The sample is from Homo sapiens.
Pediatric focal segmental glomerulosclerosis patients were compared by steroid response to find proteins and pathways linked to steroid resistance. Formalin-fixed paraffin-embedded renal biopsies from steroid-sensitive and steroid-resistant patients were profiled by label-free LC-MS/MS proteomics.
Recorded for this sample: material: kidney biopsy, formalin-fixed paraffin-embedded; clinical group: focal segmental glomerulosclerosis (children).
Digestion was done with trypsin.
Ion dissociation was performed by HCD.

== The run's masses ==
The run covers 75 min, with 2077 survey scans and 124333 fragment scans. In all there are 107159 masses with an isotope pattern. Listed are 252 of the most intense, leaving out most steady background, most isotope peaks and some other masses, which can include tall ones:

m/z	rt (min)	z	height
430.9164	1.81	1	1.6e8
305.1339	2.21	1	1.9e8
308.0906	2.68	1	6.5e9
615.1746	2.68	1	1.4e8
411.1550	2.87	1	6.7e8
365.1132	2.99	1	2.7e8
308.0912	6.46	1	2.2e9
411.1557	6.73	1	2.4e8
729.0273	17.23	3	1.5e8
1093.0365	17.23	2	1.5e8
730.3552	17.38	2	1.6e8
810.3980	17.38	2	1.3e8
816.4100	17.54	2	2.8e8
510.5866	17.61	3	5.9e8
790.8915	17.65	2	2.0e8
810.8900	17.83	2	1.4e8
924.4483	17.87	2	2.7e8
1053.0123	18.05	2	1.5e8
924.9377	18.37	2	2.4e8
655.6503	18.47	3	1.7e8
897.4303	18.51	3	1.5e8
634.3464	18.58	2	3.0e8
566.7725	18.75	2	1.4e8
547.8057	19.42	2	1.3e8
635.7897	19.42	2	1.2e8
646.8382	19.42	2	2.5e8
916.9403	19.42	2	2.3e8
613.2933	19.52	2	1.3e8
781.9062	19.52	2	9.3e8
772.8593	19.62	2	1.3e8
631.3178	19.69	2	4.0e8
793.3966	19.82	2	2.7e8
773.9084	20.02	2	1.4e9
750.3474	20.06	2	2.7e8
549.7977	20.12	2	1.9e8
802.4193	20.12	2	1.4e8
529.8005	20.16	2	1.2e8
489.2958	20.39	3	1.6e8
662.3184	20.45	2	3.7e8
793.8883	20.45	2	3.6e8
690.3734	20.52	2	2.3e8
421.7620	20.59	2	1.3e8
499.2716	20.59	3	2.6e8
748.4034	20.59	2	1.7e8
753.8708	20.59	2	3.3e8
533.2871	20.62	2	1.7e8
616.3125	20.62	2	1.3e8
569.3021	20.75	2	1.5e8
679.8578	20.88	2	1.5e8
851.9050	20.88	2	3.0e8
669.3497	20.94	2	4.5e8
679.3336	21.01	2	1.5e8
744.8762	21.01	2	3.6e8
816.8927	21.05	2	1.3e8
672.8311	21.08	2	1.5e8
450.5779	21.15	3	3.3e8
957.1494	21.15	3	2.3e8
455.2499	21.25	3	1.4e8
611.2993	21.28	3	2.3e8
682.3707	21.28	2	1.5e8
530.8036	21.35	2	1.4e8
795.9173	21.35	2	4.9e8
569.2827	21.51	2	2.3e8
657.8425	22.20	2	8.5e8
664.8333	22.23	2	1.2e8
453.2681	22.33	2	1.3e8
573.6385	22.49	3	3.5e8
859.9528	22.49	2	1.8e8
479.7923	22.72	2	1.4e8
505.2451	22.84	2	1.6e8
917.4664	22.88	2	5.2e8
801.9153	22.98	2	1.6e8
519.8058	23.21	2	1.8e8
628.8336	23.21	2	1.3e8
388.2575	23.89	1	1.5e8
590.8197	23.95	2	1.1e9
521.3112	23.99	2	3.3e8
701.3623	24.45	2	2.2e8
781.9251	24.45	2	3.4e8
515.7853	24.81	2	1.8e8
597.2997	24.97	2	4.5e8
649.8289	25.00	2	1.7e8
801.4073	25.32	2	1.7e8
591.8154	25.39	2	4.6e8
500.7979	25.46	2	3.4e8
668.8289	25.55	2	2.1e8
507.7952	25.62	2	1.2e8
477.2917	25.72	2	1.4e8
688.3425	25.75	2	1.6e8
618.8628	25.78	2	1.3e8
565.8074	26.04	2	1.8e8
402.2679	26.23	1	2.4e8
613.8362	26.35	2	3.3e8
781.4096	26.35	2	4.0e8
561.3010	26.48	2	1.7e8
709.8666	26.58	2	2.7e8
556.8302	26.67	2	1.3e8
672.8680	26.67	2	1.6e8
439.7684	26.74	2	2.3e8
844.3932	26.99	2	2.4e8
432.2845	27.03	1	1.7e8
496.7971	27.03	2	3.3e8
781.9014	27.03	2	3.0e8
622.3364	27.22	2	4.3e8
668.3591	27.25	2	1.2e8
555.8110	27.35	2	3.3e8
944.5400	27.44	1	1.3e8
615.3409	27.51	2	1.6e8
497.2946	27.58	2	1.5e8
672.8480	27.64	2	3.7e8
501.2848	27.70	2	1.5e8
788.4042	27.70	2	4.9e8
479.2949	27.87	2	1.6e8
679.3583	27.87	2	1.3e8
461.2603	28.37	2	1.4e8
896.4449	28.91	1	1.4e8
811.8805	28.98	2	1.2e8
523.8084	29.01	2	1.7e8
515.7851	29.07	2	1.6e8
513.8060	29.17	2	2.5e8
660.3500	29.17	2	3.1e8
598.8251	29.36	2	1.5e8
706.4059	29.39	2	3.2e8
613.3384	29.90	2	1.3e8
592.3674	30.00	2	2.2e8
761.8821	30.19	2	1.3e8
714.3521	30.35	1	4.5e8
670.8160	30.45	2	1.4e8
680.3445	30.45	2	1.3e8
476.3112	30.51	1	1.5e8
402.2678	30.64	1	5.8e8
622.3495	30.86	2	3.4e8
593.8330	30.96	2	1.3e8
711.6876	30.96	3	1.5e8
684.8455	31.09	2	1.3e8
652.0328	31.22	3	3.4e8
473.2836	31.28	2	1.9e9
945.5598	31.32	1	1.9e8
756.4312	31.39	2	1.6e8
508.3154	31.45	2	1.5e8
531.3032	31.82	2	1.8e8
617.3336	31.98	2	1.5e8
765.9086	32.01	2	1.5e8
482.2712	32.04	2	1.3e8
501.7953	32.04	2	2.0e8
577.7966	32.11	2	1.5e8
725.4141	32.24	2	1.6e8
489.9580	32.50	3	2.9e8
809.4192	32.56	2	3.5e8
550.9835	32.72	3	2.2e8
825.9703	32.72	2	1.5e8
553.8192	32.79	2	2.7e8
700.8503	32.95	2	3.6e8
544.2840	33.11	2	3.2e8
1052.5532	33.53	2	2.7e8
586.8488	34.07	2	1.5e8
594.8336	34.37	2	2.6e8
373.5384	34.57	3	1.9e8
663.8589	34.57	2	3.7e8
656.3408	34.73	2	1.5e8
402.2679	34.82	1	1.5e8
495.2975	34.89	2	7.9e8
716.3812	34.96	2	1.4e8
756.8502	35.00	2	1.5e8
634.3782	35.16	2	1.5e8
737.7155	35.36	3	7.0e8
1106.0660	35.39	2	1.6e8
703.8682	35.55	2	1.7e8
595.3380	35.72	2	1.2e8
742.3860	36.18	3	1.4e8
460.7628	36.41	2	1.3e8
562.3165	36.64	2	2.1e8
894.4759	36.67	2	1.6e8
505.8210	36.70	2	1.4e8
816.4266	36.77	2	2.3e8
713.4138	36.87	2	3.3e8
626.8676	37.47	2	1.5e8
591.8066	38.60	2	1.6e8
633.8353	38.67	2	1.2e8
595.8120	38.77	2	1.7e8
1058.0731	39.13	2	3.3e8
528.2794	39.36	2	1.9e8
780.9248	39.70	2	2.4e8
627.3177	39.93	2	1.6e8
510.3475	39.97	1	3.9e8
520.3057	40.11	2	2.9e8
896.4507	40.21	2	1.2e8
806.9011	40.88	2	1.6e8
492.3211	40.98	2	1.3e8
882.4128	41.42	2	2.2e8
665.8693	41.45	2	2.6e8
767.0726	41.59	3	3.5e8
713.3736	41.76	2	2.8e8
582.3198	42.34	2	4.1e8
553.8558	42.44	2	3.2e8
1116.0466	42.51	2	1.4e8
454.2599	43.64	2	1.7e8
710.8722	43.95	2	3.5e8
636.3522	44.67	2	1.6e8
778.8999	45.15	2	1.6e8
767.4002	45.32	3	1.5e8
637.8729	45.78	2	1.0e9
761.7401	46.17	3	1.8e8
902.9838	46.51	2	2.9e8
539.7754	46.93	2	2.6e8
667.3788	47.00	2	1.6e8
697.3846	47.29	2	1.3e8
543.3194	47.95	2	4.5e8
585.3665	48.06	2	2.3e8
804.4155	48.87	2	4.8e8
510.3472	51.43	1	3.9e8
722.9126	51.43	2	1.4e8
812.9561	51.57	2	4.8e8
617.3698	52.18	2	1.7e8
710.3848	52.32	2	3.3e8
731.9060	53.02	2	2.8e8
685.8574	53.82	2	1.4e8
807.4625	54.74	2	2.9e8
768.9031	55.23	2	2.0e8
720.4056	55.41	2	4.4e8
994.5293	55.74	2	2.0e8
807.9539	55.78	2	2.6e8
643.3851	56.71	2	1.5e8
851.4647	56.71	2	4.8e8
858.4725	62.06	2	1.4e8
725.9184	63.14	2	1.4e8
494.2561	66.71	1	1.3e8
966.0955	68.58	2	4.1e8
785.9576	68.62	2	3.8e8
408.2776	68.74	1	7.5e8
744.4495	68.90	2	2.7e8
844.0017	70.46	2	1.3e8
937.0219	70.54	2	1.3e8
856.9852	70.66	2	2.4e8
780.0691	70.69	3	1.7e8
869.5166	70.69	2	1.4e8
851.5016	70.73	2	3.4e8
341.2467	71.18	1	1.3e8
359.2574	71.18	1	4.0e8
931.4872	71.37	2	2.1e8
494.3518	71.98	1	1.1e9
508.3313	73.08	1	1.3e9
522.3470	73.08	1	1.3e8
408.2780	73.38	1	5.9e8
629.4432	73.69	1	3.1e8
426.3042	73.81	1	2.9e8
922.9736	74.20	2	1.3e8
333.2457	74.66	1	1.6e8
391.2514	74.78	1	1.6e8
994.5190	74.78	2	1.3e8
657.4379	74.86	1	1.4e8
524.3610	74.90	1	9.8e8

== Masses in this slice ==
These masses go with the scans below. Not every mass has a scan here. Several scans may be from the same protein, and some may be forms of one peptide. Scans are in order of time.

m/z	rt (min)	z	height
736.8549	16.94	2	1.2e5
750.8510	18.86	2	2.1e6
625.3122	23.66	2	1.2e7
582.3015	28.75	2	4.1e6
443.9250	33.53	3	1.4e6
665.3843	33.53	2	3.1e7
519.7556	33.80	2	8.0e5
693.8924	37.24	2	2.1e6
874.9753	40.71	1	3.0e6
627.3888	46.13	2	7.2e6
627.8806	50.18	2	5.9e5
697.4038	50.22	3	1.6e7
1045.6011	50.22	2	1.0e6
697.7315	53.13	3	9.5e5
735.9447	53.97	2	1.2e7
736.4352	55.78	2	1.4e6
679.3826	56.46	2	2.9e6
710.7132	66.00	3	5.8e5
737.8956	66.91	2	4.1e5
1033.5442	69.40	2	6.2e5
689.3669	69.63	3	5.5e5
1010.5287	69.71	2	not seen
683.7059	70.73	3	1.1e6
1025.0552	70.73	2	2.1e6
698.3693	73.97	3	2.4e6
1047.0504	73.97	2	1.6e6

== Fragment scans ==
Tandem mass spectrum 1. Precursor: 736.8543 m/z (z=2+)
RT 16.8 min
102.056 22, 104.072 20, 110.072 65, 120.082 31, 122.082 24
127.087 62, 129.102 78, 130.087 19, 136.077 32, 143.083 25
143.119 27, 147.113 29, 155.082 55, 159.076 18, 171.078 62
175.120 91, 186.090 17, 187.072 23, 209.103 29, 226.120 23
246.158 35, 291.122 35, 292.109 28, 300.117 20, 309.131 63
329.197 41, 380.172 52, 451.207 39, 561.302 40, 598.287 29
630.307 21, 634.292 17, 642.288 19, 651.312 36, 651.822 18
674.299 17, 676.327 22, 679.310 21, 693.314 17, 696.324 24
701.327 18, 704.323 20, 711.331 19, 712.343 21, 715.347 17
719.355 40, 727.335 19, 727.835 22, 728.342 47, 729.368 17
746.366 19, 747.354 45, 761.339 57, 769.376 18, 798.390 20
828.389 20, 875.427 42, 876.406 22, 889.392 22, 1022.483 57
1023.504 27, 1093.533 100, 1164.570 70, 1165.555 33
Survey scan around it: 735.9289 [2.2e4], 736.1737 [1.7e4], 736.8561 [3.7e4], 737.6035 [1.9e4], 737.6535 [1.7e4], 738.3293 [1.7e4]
Proposed peptides:
- GNHAAFQADVSEAR (99%)
Fragment ions: Imm-E = 102.056, Imm-H = 110.072, Imm-F = 120.082, int(AA) = 143.083, int(AD-CO) = 159.076, y1+ = 175.120, int(AD) = 187.072, int(HA) = 209.103, y2+ = 246.158, b3-H2O+ = 291.122, b3-NH3+ = 292.109, b3+ = 309.131, b4+ = 380.172, b5+ = 451.207, y5+ = 561.302, y12++ = 651.312, y6+ = 676.327, precursor-H2O++ = 727.835, precursor-NH3++ = 728.342, y7+ = 747.354, y8+ = 875.427, y9+ = 1022.483, y10+ = 1093.533, y11+ = 1164.570

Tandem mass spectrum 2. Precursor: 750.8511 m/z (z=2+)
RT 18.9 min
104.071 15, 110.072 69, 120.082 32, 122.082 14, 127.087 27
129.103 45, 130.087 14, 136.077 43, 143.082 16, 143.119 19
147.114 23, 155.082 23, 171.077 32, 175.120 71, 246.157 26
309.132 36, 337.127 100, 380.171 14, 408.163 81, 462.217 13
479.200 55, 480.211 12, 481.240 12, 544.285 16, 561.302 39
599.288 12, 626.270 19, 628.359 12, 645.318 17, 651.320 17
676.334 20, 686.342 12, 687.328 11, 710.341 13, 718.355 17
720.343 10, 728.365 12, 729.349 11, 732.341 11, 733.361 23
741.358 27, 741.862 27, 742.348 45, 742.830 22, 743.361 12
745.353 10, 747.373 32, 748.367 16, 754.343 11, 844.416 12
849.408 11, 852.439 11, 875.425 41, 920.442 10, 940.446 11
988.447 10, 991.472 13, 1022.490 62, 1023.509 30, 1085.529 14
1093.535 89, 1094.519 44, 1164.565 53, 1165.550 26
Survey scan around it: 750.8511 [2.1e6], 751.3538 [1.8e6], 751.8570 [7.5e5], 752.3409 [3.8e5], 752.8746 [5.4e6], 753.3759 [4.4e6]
Relative to scan 1, the neutral mass is about 27.99 Da heavier. Shared peaks include that scan's y2+, y5+, y6+, y8+, y9+, y10+, y11+ and y12++. Shifted by that mass: that scan's b3+ to 337.127, b4+ to 408.163, b5+ to 479.200.
Proposed peptides:
- (fo)-GNHAAFQADVSEAR (85%)
- none of these (15%)
Fragment ions: Imm-H = 110.072, Imm-F = 120.082, int(AA) = 143.082, y1+ = 175.120, y2+ = 246.157, a3+ = 309.132, b3+ = 337.127, a4+ = 380.171, b4+ = 408.163, b5+ = 479.200, y5+ = 561.302, b6+ = 626.270, y12++ = 651.320, y6+ = 676.334, y7-H2O+ = 729.349, y7+ = 747.373, y8+ = 875.425, y9+ = 1022.490, y10+ = 1093.535, y11+ = 1164.565

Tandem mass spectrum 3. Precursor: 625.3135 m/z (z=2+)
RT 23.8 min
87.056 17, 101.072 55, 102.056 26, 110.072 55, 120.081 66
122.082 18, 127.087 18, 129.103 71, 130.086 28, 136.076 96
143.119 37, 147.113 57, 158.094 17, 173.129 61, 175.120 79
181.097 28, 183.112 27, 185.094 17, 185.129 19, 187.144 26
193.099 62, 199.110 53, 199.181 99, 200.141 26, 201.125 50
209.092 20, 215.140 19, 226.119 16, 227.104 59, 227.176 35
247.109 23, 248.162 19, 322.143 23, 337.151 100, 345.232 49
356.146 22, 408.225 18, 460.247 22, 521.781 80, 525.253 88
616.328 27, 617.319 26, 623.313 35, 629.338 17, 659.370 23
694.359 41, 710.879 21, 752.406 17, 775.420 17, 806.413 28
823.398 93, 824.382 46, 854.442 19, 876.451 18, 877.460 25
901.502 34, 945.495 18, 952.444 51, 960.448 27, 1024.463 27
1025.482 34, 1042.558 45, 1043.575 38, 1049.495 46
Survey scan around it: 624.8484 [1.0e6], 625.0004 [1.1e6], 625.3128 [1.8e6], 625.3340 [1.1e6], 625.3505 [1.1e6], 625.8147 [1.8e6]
Proposed peptides:
- LSPEEAYDLGR (99%)
Fragment ions: Imm-E = 102.056, Imm-Y = 136.076, y1-NH3+ = 158.094, a2+ = 173.129, y1+ = 175.120, b2-H2O+ = 183.112, b2+ = 201.125, int(PEE) = 356.146, y4+ = 460.247, y9++ = 525.253, y5+ = 623.313, y6+ = 694.359, y7+ = 823.398, y8+ = 952.444, y9+ = 1049.495

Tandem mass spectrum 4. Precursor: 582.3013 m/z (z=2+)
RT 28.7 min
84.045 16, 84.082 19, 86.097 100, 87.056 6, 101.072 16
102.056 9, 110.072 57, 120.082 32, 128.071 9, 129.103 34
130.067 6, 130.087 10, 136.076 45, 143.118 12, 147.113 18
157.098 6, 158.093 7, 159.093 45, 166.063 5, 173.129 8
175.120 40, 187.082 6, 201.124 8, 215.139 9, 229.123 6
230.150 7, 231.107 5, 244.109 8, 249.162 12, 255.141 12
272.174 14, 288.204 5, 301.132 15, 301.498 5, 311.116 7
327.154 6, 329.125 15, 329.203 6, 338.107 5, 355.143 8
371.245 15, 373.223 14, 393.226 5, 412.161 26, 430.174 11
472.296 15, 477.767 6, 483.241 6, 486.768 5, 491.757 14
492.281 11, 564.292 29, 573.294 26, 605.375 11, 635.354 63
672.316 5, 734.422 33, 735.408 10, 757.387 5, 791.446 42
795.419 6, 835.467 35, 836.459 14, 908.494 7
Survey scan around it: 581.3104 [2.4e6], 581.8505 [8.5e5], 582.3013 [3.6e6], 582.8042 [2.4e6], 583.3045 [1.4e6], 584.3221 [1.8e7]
Proposed peptides:
- EGWGVYVTPR (99%)
Fragment ions: Imm-E-H2O = 84.045, a1+ = 102.056, Imm-Y = 136.076, y1-NH3+ = 158.093, Imm-W = 159.093, y1+ = 175.120, y2+ = 272.174, int(GWG) = 301.132, b3-H2O+ = 355.143, y3+ = 373.223, b4-H2O+ = 412.161, b4+ = 430.174, y4+ = 472.296, precursor-H2O++ = 573.294, y5+ = 635.354, y6+ = 734.422, y7+ = 791.446

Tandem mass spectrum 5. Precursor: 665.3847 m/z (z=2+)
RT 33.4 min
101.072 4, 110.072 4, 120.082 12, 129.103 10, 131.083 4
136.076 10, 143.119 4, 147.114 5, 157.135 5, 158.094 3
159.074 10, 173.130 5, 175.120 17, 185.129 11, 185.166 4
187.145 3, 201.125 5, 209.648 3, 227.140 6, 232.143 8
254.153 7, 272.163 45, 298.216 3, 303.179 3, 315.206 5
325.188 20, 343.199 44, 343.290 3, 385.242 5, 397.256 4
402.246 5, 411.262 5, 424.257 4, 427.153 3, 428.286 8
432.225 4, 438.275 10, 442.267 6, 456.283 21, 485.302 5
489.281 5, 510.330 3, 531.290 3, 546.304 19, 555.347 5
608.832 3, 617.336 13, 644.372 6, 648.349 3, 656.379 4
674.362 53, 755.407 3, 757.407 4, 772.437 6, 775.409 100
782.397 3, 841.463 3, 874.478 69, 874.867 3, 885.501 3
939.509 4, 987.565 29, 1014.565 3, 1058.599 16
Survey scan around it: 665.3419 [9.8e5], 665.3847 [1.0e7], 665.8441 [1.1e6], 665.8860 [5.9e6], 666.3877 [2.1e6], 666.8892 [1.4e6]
Proposed peptides:
- SALALVTGAGSGIGR (99%)
Fragment ions: a2+ = 131.083, int(AL-CO) = 157.135, y1-NH3+ = 158.094, b2+ = 159.074, int(VT-CO) = 173.130, y1+ = 175.120, int(AL) = 185.129, int(VT) = 201.125, y2+ = 232.143, b3-H2O+ = 254.153, b3+ = 272.163, a4+ = 315.206, b4-H2O+ = 325.188, b4+ = 343.199, y4+ = 402.246, a5+ = 428.286, b5-H2O+ = 438.275, b5+ = 456.283, y5+ = 489.281, y6+ = 546.304, b6+ = 555.347, y7+ = 617.336, precursor-H2O++ = 656.379, y8+ = 674.362, y9-H2O+ = 757.407, y9+ = 775.409, y10+ = 874.478, y11+ = 987.565, y12+ = 1058.599

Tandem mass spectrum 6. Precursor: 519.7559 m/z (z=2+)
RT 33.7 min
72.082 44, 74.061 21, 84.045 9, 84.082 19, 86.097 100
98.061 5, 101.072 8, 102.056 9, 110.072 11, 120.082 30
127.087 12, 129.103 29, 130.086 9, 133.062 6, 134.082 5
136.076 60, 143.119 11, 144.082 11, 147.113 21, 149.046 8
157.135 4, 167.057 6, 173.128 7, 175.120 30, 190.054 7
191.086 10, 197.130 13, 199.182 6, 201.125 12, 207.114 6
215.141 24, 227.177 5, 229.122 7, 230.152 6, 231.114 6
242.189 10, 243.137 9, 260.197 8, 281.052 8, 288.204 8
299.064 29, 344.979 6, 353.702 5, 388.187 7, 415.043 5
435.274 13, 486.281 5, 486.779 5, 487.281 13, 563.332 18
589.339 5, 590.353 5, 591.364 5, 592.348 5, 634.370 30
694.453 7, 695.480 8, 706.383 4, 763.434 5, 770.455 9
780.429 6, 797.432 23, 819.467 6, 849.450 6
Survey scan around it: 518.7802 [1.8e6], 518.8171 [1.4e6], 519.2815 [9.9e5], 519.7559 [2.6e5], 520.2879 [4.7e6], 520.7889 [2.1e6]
Proposed peptides:
- (ac)-M(ox)EEFVGLR (90%)
Fragment ions: Imm-V = 72.082, Imm-E-H2O = 84.045, Imm-L/I = 86.097, Imm-E = 102.056, Imm-F = 120.082, y1+ = 175.120, b1+ = 190.054, y2+ = 288.204, y5+ = 591.364, y7+ = 849.450

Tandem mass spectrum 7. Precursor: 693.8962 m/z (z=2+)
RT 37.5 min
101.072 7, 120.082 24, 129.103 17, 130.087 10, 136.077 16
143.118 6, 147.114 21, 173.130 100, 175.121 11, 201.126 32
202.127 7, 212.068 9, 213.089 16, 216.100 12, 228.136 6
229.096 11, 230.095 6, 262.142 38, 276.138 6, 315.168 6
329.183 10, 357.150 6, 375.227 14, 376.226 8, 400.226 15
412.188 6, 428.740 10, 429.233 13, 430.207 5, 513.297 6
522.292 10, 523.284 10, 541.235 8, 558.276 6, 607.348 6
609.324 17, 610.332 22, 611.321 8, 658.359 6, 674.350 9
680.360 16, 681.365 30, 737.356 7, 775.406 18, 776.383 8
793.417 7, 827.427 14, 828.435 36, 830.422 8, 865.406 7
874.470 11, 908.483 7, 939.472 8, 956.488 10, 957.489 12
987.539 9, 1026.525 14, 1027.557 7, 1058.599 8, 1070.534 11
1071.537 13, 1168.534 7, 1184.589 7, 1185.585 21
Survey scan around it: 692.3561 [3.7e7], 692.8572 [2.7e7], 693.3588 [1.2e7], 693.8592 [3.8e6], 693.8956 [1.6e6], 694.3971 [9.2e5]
Against scan 5, this peptide measures about 57.02 Da heavier. Shared peaks include that scan's y1+, y8+, y9+, y10+ and y12+. Moved by the same mass: that scan's b2+ to 216.100, b3+ to 329.183, b4+ to 400.226, b5+ to 513.297.
Proposed peptides:
- (cam)-SALALVTGAGSGIGR (70%)
- none of these (30%)
Fragment ions: y1+ = 175.121, b2+ = 216.100, b3+ = 329.183, b4+ = 400.226, y10-H2O++ = 428.740, y10-NH3++ = 429.233, b5+ = 513.297, y8+ = 674.350, y9+ = 775.406, y10+ = 874.470, y11+ = 987.539, y12+ = 1058.599

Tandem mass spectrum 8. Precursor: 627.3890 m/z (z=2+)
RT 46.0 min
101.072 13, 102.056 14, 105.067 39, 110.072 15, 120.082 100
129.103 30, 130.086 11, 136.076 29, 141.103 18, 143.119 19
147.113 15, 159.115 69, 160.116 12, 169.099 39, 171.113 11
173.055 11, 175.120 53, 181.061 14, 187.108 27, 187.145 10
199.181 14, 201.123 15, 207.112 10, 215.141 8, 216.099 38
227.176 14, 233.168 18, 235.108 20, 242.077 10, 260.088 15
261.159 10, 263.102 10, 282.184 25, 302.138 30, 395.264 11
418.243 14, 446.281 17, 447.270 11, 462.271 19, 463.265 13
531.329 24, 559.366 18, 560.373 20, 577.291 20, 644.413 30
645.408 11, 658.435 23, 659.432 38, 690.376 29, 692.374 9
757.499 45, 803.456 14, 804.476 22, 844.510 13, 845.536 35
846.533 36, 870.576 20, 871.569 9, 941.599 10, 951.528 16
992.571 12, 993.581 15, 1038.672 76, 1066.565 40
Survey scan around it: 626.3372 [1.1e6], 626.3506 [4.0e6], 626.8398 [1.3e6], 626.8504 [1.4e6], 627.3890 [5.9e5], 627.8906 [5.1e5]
Proposed peptides:
- SQPAILLLTAAR (99%)
Fragment ions: Imm-Q = 101.072, y1+ = 175.120, b2+ = 216.099, int(PAI) = 282.184, y4+ = 418.243, y5+ = 531.329, y6+ = 644.413, y7+ = 757.499, y8+ = 870.576, y10+ = 1038.672

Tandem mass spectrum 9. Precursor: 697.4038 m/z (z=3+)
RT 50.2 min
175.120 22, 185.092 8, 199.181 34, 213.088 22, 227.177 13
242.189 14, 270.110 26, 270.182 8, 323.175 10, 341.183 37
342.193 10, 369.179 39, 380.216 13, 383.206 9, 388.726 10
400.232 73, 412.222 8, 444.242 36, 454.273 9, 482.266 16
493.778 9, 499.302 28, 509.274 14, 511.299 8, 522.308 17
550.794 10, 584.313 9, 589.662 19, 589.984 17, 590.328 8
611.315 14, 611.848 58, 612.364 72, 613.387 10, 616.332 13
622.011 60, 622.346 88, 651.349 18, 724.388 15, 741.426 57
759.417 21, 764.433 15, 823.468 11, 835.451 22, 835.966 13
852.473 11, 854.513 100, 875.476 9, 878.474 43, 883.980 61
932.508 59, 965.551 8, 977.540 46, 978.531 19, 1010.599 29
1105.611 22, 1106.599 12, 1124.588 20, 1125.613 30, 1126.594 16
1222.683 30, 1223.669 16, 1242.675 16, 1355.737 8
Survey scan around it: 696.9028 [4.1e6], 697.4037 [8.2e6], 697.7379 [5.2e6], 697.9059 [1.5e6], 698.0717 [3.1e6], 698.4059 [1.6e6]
Proposed peptides:
- IIPPGSGIIHQVNLEYLAR (99%)
Fragment ions: y1+ = 175.120, a2+ = 199.181, b2+ = 227.177, int(PGSGI) = 412.222, int(PPGSGI) = 509.274, y4+ = 522.308, y16+++ = 589.662, y17+++ = 622.011, b7+ = 622.346, y5+ = 651.349, y6+ = 764.433, y15++ = 835.451, y16-NH3++ = 875.476, y7+ = 878.474, y16++ = 883.980, y17++ = 932.508, y8+ = 977.540, y9+ = 1105.611, y10+ = 1242.675, y11+ = 1355.737

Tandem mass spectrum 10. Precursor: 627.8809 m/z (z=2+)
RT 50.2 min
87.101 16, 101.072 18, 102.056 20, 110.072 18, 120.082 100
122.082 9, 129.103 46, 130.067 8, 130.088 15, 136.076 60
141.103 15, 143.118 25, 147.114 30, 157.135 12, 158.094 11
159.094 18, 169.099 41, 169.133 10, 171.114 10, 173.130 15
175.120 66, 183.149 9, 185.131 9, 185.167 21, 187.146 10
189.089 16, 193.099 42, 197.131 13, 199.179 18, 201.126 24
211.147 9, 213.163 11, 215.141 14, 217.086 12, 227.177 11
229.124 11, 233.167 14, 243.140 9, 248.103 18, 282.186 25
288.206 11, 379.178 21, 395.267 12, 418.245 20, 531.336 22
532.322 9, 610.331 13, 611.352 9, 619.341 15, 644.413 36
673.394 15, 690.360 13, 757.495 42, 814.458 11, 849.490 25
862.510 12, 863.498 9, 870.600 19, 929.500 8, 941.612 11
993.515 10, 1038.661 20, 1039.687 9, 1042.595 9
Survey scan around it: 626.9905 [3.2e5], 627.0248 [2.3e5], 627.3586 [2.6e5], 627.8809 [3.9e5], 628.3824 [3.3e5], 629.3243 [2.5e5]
Relative to scan 8, this peptide measures about 0.98 Da heavier. Shared peaks include scan 8's y1+, y4+, y5+, y6+, y7+ and y10+. Moved by the same mass: scan 8's b2+ to 217.086.
Proposed peptides:
- SQ(deam)PAILLLTAAR (98%)
Fragment ions: y1-NH3+ = 158.094, y1+ = 175.120, a2+ = 189.089, b2+ = 217.086, y4+ = 418.245, y5+ = 531.336, b6+ = 611.352, y6+ = 644.413, y7+ = 757.495, y9+ = 941.612, y10+ = 1038.661

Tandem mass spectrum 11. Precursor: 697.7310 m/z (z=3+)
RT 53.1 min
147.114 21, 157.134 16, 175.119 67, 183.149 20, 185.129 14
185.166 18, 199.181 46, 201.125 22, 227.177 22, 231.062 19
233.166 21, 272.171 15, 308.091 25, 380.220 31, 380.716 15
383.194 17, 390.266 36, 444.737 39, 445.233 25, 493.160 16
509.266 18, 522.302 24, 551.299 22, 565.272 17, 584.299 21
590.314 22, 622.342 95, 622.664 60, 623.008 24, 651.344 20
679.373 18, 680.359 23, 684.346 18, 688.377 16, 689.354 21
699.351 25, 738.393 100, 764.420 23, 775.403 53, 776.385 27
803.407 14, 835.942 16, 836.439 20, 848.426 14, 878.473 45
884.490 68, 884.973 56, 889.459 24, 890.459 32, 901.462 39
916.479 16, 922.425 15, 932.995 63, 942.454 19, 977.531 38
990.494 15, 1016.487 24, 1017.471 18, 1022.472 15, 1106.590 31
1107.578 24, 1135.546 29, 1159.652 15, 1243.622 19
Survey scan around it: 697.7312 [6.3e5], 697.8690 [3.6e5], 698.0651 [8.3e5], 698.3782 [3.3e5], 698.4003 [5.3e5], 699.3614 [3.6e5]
Compared with scan 9, this peptide measures about 0.98 Da heavier. Shared peaks include that scan's b2+, y1+, y4+, y5+, y6+, y7+ and y8+. Shifted by that mass, divided by the ion's charge: scan 9's y9+ to 1106.590, y15++ to 835.942, y16++ to 884.490, y17++ to 932.995.
Proposed peptides:
- IIPPGSGIIHQ(deam)VNLEYLAR (98%)
Fragment ions: y1+ = 175.119, a2+ = 199.181, b2+ = 227.177, int(PPGSGI) = 509.266, y4+ = 522.302, y5+ = 651.344, y6+ = 764.420, y15++ = 835.942, y15++ M+1 = 836.439, y7+ = 878.473, y16++ = 884.490, y17++ = 932.995, y8+ = 977.531, y9+ = 1106.590, y10+ = 1243.622

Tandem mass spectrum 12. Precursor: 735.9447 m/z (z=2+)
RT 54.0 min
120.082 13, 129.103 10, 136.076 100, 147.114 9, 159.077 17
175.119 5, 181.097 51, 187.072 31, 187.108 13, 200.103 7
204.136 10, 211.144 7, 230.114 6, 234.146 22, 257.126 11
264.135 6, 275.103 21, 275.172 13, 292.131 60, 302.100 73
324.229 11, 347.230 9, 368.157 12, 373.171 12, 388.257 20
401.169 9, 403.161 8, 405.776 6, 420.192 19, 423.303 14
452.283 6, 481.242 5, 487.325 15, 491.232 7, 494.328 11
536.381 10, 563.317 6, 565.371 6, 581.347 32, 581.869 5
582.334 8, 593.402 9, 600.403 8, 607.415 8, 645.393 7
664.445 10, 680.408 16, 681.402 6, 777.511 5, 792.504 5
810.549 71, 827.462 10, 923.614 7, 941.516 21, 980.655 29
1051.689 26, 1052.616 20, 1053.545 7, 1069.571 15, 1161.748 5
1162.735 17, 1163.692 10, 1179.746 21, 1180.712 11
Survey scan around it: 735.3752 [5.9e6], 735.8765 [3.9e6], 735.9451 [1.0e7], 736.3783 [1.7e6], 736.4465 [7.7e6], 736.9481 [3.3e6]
Proposed peptides:
- YQQAGLPLIVLAGK (99%)
Fragment ions: y1-H2O+ = 129.103, Imm-Y = 136.076, y1+ = 147.114, y2-NH3+ = 187.108, int(QA) = 200.103, y2+ = 204.136, int(LP) = 211.144, int(QQ) = 257.126, a2+ = 264.135, b2-NH3+ = 275.103, y3+ = 275.172, b2+ = 292.131, int(LPL) = 324.229, y4+ = 388.257, b3-NH3+ = 403.161, y8++ = 405.776, b3+ = 420.192, y5+ = 487.325, b4+ = 491.232, int(PLIVL) = 536.381, y12-NH3++ = 581.869, y6+ = 600.403, int(PLIVLA) = 607.415, y8+ = 810.549, y9+ = 923.614, y10+ = 980.655, y11+ = 1051.689, y12-NH3+ = 1162.735, y12+ = 1179.746
Likely also present: DADVQNFVSFISK (2+, m/z 735.37): b2+ = 187.072, y2+ = 234.146, b3+ = 302.100, y3+ = 347.230, b4+ = 401.169, y8+ = 941.516, y9+ = 1069.571

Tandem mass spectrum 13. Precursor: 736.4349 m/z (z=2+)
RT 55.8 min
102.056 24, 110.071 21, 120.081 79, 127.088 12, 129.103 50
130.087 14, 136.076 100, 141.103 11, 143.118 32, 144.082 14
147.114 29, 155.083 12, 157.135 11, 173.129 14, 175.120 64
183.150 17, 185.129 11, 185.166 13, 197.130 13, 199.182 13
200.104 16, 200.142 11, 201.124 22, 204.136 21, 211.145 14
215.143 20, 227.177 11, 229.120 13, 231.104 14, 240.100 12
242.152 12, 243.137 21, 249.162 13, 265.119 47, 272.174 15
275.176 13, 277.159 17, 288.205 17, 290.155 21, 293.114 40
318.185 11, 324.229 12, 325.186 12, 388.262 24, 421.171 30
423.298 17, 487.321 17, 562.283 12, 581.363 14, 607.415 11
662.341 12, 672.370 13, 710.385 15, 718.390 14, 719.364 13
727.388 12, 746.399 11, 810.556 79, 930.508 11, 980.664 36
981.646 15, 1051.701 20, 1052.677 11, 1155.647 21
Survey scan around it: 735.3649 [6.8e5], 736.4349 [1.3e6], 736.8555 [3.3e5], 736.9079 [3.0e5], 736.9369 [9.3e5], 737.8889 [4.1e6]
Against scan 12, the neutral mass is about 0.98 Da heavier. Shared peaks include that scan's y1+, y2+, y3+, y4+, y5+, y8+, y10+ and y11+. Shifted by that mass: that scan's b2+ to 293.114, b3+ to 421.171.
Proposed peptides:
- YQ(deam)QAGLPLIVLAGK (99%)
Fragment ions: y1-H2O+ = 129.103, y1-NH3+ = 130.087, Imm-Y = 136.076, y1+ = 147.114, y2+ = 204.136, int(AGL) = 242.152, a2+ = 265.119, y3+ = 275.176, b2+ = 293.114, y4+ = 388.262, b3+ = 421.171, y5+ = 487.321, y8+ = 810.556, y10+ = 980.664, y11+ = 1051.701

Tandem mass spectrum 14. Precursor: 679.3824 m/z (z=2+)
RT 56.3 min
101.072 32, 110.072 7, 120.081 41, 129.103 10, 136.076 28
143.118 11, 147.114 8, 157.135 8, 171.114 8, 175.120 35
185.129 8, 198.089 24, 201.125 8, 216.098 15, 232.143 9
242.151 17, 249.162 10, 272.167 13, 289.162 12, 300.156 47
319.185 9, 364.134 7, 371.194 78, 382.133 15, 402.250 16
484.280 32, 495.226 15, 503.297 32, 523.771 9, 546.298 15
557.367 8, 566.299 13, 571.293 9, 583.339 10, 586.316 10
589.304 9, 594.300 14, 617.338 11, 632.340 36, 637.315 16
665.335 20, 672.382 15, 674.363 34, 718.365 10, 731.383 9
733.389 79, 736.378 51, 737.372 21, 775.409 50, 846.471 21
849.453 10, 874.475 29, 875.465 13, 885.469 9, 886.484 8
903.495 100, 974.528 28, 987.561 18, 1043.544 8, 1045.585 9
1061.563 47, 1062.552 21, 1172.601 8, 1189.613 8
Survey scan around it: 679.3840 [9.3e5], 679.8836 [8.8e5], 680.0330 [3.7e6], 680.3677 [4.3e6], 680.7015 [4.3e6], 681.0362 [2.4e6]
Compared with scan 5, the neutral mass is about 28.00 Da heavier. Shared peaks include scan 5's y2+, y4+, y6+, y7+, y8+, y9+, y10+ and y11+. Shifted by that mass: scan 5's b3+ to 300.156, b4+ to 371.194, b5+ to 484.280, b6+ to 583.339.
Proposed peptides:
- (fo)-SALALVTGAGSGIGR (85%)
- none of these (15%)
Fragment ions: y1+ = 175.120, int(AGS-H2O) = 198.089, int(AGS) = 216.098, y2+ = 232.143, b3+ = 300.156, b4+ = 371.194, y4+ = 402.250, b5+ = 484.280, y6+ = 546.298, b6+ = 583.339, y7+ = 617.338, y8+ = 674.363, y9+ = 775.409, y10+ = 874.475, y11+ = 987.561

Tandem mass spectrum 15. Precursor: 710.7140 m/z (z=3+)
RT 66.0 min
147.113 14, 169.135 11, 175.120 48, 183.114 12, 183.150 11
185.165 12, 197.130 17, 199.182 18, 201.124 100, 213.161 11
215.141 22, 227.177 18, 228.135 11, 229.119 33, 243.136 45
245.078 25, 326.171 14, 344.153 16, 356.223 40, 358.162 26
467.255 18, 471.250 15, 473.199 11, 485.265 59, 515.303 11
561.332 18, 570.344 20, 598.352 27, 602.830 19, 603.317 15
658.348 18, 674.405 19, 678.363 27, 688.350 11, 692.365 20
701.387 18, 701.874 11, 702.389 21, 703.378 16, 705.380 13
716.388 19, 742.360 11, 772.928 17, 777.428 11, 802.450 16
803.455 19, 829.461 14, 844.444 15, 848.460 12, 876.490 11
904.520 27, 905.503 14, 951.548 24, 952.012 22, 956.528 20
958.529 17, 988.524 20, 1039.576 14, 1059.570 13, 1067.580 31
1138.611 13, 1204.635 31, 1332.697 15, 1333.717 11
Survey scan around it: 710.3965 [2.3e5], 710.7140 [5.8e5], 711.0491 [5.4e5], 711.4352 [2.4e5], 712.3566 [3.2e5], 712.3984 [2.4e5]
Proposed peptides:
- DLDELIVQHYTELTTAIR (99%)
Fragment ions: y1+ = 175.120, a2+ = 201.124, b2+ = 229.119, int(LDE) = 358.162, int(LDEL) = 471.250, y5+ = 561.332, y10++ = 602.830, y11-NH3++ = 658.348, y12++ = 716.388, y13++ = 772.928, y7+ = 803.455, y14++ = 829.461, y8+ = 904.520, y9+ = 1067.580, y10+ = 1204.635, y11+ = 1332.697

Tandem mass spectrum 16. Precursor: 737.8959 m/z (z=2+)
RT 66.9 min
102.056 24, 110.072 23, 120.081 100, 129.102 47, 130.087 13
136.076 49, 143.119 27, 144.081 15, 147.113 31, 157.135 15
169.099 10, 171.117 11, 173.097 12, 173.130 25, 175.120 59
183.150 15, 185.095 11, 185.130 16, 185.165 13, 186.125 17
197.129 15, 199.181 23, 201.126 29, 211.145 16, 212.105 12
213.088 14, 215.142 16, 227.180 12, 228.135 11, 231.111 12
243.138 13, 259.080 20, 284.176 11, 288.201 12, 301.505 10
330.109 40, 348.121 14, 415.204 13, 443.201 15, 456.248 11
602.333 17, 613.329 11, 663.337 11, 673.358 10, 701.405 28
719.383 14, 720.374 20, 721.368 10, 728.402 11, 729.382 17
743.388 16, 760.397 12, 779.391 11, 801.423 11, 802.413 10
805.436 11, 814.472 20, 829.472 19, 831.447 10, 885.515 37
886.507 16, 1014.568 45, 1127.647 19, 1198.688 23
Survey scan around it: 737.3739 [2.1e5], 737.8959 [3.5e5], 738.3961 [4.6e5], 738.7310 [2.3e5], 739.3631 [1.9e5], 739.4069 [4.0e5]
Proposed peptides:
- EM(ox)ALEAIVQLWR (98%)
Fragment ions: a1+ = 102.056, y1+ = 175.120, b3-H2O+ = 330.109, b3+ = 348.121, b4-H2O+ = 443.201, y4+ = 602.333, y11++ = 673.358, y5+ = 701.405, precursor-NH3++ = 729.382, y6+ = 814.472, y7+ = 885.515, y8+ = 1014.568, y9+ = 1127.647, y10+ = 1198.688

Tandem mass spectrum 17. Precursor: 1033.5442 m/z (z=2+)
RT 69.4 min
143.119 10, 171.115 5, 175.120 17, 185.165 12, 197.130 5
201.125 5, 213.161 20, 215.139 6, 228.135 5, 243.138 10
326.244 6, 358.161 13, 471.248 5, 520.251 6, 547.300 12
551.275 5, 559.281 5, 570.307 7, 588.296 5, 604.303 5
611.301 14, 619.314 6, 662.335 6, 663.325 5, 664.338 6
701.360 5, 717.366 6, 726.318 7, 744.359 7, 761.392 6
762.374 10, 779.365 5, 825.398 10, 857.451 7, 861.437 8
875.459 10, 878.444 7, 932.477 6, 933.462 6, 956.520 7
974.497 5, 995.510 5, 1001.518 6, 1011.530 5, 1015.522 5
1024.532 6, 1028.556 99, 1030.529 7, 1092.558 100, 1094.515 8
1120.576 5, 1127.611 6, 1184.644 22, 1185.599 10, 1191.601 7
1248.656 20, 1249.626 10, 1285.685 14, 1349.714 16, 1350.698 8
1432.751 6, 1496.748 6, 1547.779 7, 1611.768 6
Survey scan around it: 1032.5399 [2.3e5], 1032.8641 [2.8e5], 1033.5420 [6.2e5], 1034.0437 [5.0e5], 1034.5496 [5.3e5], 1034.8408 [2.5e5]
Proposed peptides:
- VILQ(deam)DFTGVPAVVDFAAM(ox)R (98%)
Fragment ions: int(AV-CO) = 143.119, int(AV) = 171.115, y1+ = 175.120, a2+ = 185.165, int(VP) = 197.130, b2+ = 213.161, int(LQ(deam)-CO) = 215.139, int(LQ(deam)) = 243.138, b3+ = 326.244, int(LQ(deam)D) = 358.161, int(ILQ(deam)D) = 471.248, y5-CH4SO+ = 547.300, b5+ = 570.307, y5+ = 611.301, y6+ = 726.318, y7+ = 825.398, b8-H2O+ = 857.451, b8+ = 875.459, b9-H2O+ = 956.520, y9+ = 995.510, precursor-H2O++ = 1024.532, y10-CH4SO+ = 1028.556, y10+ = 1092.558, y12-CH4SO+ = 1184.644, y11+ = 1191.601, y12+ = 1248.656, y13+ = 1349.714, y14+ = 1496.748, y15+ = 1611.768

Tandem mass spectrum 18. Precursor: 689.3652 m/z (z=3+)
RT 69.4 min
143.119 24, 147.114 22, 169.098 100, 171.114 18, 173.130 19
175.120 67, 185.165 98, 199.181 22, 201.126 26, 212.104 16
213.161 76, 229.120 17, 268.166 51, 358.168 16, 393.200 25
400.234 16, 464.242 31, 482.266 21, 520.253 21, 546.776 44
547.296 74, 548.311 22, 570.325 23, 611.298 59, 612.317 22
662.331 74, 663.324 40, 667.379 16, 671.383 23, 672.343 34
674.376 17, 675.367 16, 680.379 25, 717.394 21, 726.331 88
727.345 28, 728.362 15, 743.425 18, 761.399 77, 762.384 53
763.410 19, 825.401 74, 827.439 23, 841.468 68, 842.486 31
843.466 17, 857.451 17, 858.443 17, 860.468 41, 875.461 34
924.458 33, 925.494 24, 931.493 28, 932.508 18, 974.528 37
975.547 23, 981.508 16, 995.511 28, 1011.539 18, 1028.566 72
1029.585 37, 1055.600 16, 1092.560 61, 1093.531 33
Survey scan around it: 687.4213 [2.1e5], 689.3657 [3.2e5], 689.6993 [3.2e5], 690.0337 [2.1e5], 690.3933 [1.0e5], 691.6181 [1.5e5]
The same neutral mass as scan 17, at another charge and at about the same time. The peaks in common include scan 17's b2+, b8+, y1+, y5+, y6+, y7+, y9+ and y10+.
Proposed peptides:
- VILQ(deam)DFTGVPAVVDFAAM(ox)R (95%)
Fragment ions: y1+ = 175.120, a2+ = 185.165, b2+ = 213.161, int(VPA) = 268.166, y3+ = 393.200, y4-CH4SO+ = 400.234, int(PAVVD) = 482.266, y10++ = 546.776, b5+ = 570.325, y5+ = 611.298, y6-CH4SO+ = 662.331, y13++ = 675.367, b6+ = 717.394, y6+ = 726.331, y7-CH4SO+ = 761.399, y7+ = 825.401, b8-H2O+ = 857.451, b8-NH3+ = 858.443, y8-CH4SO+ = 860.468, b8+ = 875.461, y8+ = 924.458, b9+ = 974.528, y9+ = 995.511, y10-CH4SO+ = 1028.566, y10+ = 1092.560

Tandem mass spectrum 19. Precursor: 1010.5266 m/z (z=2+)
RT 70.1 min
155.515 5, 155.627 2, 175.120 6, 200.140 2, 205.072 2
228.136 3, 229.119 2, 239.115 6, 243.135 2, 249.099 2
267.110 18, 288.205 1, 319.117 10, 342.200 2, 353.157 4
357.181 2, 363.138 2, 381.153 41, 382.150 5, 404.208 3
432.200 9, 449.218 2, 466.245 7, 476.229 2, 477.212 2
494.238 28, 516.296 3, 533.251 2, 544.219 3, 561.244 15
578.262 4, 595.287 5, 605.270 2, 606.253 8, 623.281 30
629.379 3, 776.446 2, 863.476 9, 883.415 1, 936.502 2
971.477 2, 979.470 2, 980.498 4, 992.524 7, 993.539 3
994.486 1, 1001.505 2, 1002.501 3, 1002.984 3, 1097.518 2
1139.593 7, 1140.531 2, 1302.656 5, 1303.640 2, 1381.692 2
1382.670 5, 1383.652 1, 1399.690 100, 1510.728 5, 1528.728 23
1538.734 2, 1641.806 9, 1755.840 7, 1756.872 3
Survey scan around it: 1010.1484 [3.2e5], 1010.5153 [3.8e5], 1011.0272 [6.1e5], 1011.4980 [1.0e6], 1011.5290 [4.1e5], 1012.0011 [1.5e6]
Proposed peptides:
- DLLEVTSGLISDDIINM(ox)R (60%)
- none of these (40%)
Fragment ions: y1+ = 175.120, b2+ = 229.119, b3+ = 342.200, y8+ = 979.470, precursor-H2O++ = 1001.505

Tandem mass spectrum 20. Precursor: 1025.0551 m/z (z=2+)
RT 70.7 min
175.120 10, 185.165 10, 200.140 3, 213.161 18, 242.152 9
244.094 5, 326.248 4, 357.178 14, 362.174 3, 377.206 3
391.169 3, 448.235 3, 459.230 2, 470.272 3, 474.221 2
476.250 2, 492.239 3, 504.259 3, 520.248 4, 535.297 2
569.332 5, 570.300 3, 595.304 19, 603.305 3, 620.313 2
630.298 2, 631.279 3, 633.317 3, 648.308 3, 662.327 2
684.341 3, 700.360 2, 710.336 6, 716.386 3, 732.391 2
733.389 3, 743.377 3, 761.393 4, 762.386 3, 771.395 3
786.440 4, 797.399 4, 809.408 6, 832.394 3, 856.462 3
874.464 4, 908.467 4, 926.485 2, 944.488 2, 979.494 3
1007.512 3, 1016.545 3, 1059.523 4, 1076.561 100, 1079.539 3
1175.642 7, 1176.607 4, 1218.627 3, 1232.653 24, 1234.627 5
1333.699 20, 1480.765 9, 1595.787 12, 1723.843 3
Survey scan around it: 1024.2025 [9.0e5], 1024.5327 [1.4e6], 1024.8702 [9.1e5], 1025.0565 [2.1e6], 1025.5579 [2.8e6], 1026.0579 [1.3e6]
Compared with scan 17, this peptide measures about 16.98 Da lighter. Recurring here: that scan's b2+, b3+ and y1+.
Proposed peptides:
- VILQDFTGVPAVVDFAAMR (99%)
Fragment ions: y1+ = 175.120, a2+ = 185.165, b2+ = 213.161, int(LQ) = 242.152, int(QD) = 244.094, b3+ = 326.248, int(LQD) = 357.178, int(VDF) = 362.174, y4+ = 448.235, b5+ = 569.332, y5+ = 595.304, y6+ = 710.336, b6+ = 716.386, y7+ = 809.408, b8-H2O+ = 856.462, b8+ = 874.464, y8+ = 908.467, y9+ = 979.494, precursor-NH3++ = 1016.545, y10-NH3+ = 1059.523, y10+ = 1076.561, y11+ = 1175.642, y12+ = 1232.653, y13+ = 1333.699, y14+ = 1480.765, y15+ = 1595.787, y16+ = 1723.843

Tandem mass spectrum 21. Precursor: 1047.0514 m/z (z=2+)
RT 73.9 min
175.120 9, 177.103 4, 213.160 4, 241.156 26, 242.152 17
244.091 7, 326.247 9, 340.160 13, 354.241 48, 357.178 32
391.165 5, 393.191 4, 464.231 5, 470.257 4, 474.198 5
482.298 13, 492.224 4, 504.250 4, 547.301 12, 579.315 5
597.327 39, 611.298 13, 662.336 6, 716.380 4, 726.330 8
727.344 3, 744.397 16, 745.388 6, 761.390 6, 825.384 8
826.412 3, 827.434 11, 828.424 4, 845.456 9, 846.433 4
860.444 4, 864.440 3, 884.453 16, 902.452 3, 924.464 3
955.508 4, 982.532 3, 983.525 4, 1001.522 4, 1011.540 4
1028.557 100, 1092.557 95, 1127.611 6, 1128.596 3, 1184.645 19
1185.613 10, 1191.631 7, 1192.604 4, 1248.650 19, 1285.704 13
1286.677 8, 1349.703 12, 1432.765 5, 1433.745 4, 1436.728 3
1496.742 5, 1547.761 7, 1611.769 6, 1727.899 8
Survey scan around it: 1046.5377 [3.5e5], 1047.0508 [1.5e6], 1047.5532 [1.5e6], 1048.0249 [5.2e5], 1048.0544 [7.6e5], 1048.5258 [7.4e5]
Relative to scan 17, this peptide measures about 27.01 Da heavier. The peaks in common include that scan's y5+, y6+, y7+, y10+, y12+, y13+, y14+ and y15+. Shifted by that mass: scan 17's b5+ to 597.327.
Proposed peptides:
- (fo)-VILQDFTGVPAVVDFAAM(ox)R (85%)
- none of these (15%)
Fragment ions: y1+ = 175.120, a2+ = 213.160, b2+ = 241.156, int(LQ) = 242.152, a3+ = 326.247, b3+ = 354.241, int(LQD) = 357.178, int(QDF) = 391.165, y3+ = 393.191, y4+ = 464.231, b4+ = 482.298, int(LQDF) = 504.250, y5-CH4SO+ = 547.301, b5-H2O+ = 579.315, b5+ = 597.327, y5+ = 611.298, y6+ = 726.330, b6+ = 744.397, y7+ = 825.384, b7-H2O+ = 827.434, b7-NH3+ = 828.424, b7+ = 845.456, b8-H2O+ = 884.453, b8+ = 902.452, y8+ = 924.464, y18++ = 983.525, b9+ = 1001.522, y10-CH4SO+ = 1028.557, y10+ = 1092.557, y12-CH4SO+ = 1184.645, y11+ = 1191.631, y12+ = 1248.650, y13+ = 1349.703, y14-CH4SO+ = 1432.765, y14+ = 1496.742, y15+ = 1611.769

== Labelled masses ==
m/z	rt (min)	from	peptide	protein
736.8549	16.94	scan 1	GNHAAFQADVSEAR	HSD17B8
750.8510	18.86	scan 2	(fo)-GNHAAFQADVSEAR	HSD17B8
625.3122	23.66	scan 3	LSPEEAYDLGR	PSMB8
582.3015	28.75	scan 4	EGWGVYVTPR	TOR1AIP1
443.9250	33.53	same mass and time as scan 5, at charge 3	SALALVTGAGSGIGR	HSD17B8
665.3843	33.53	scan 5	SALALVTGAGSGIGR	HSD17B8
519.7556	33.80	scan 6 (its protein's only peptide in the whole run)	(ac)-M(ox)EEFVGLR	CLCNKB (rests on one peptide)
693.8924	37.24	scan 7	(cam)-SALALVTGAGSGIGR (uncertain)	HSD17B8, if the peptide is right
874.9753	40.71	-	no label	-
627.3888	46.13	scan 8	SQPAILLLTAAR	TOR1AIP1
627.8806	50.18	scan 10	SQ(deam)PAILLLTAAR	TOR1AIP1
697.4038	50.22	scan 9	IIPPGSGIIHQVNLEYLAR	ACO1
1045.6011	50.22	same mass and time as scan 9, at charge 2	IIPPGSGIIHQVNLEYLAR	ACO1
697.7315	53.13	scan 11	IIPPGSGIIHQ(deam)VNLEYLAR	ACO1
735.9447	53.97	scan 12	YQQAGLPLIVLAGK	ACO1
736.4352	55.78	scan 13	YQ(deam)QAGLPLIVLAGK	ACO1
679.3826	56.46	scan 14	(fo)-SALALVTGAGSGIGR	HSD17B8
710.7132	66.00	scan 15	DLDELIVQHYTELTTAIR	EXOC4
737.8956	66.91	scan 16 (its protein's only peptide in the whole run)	EM(ox)ALEAIVQLWR	GBF1 (rests on one peptide)
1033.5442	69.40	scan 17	VILQ(deam)DFTGVPAVVDFAAM(ox)R	ACO1
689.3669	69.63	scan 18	VILQ(deam)DFTGVPAVVDFAAM(ox)R	ACO1
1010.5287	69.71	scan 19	DLLEVTSGLISDDIINM(ox)R (uncertain)	NFKB1, if the peptide is right
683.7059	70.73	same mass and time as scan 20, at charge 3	VILQDFTGVPAVVDFAAMR	ACO1
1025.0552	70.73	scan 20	VILQDFTGVPAVVDFAAMR	ACO1
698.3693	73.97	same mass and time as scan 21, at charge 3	(fo)-VILQDFTGVPAVVDFAAM(ox)R	ACO1
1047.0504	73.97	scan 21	(fo)-VILQDFTGVPAVVDFAAM(ox)R	ACO1

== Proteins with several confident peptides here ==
- Scans 1, 2, 5 and 14: 2 peptides of (3R)-3-hydroxyacyl-CoA dehydrogenase (HSD17B8, Q92506). These scans cover residues 11-25 and 67-80 of its 261 residues. Scan 7 may belong here too.
- Scans 4, 8 and 10: 2 peptides of Torsin-1A-interacting protein 1 (TOR1AIP1, Q5JTV8). These scans cover residues 13-22 and 405-416 of its 583 residues.
- Scans 9, 11, 12, 13, 17, 18, 20 and 21: 3 peptides of Cytoplasmic aconitate hydratase (ACO1, P21399). These scans cover residues 83-101, 169-187 and 759-772 of its 889 residues.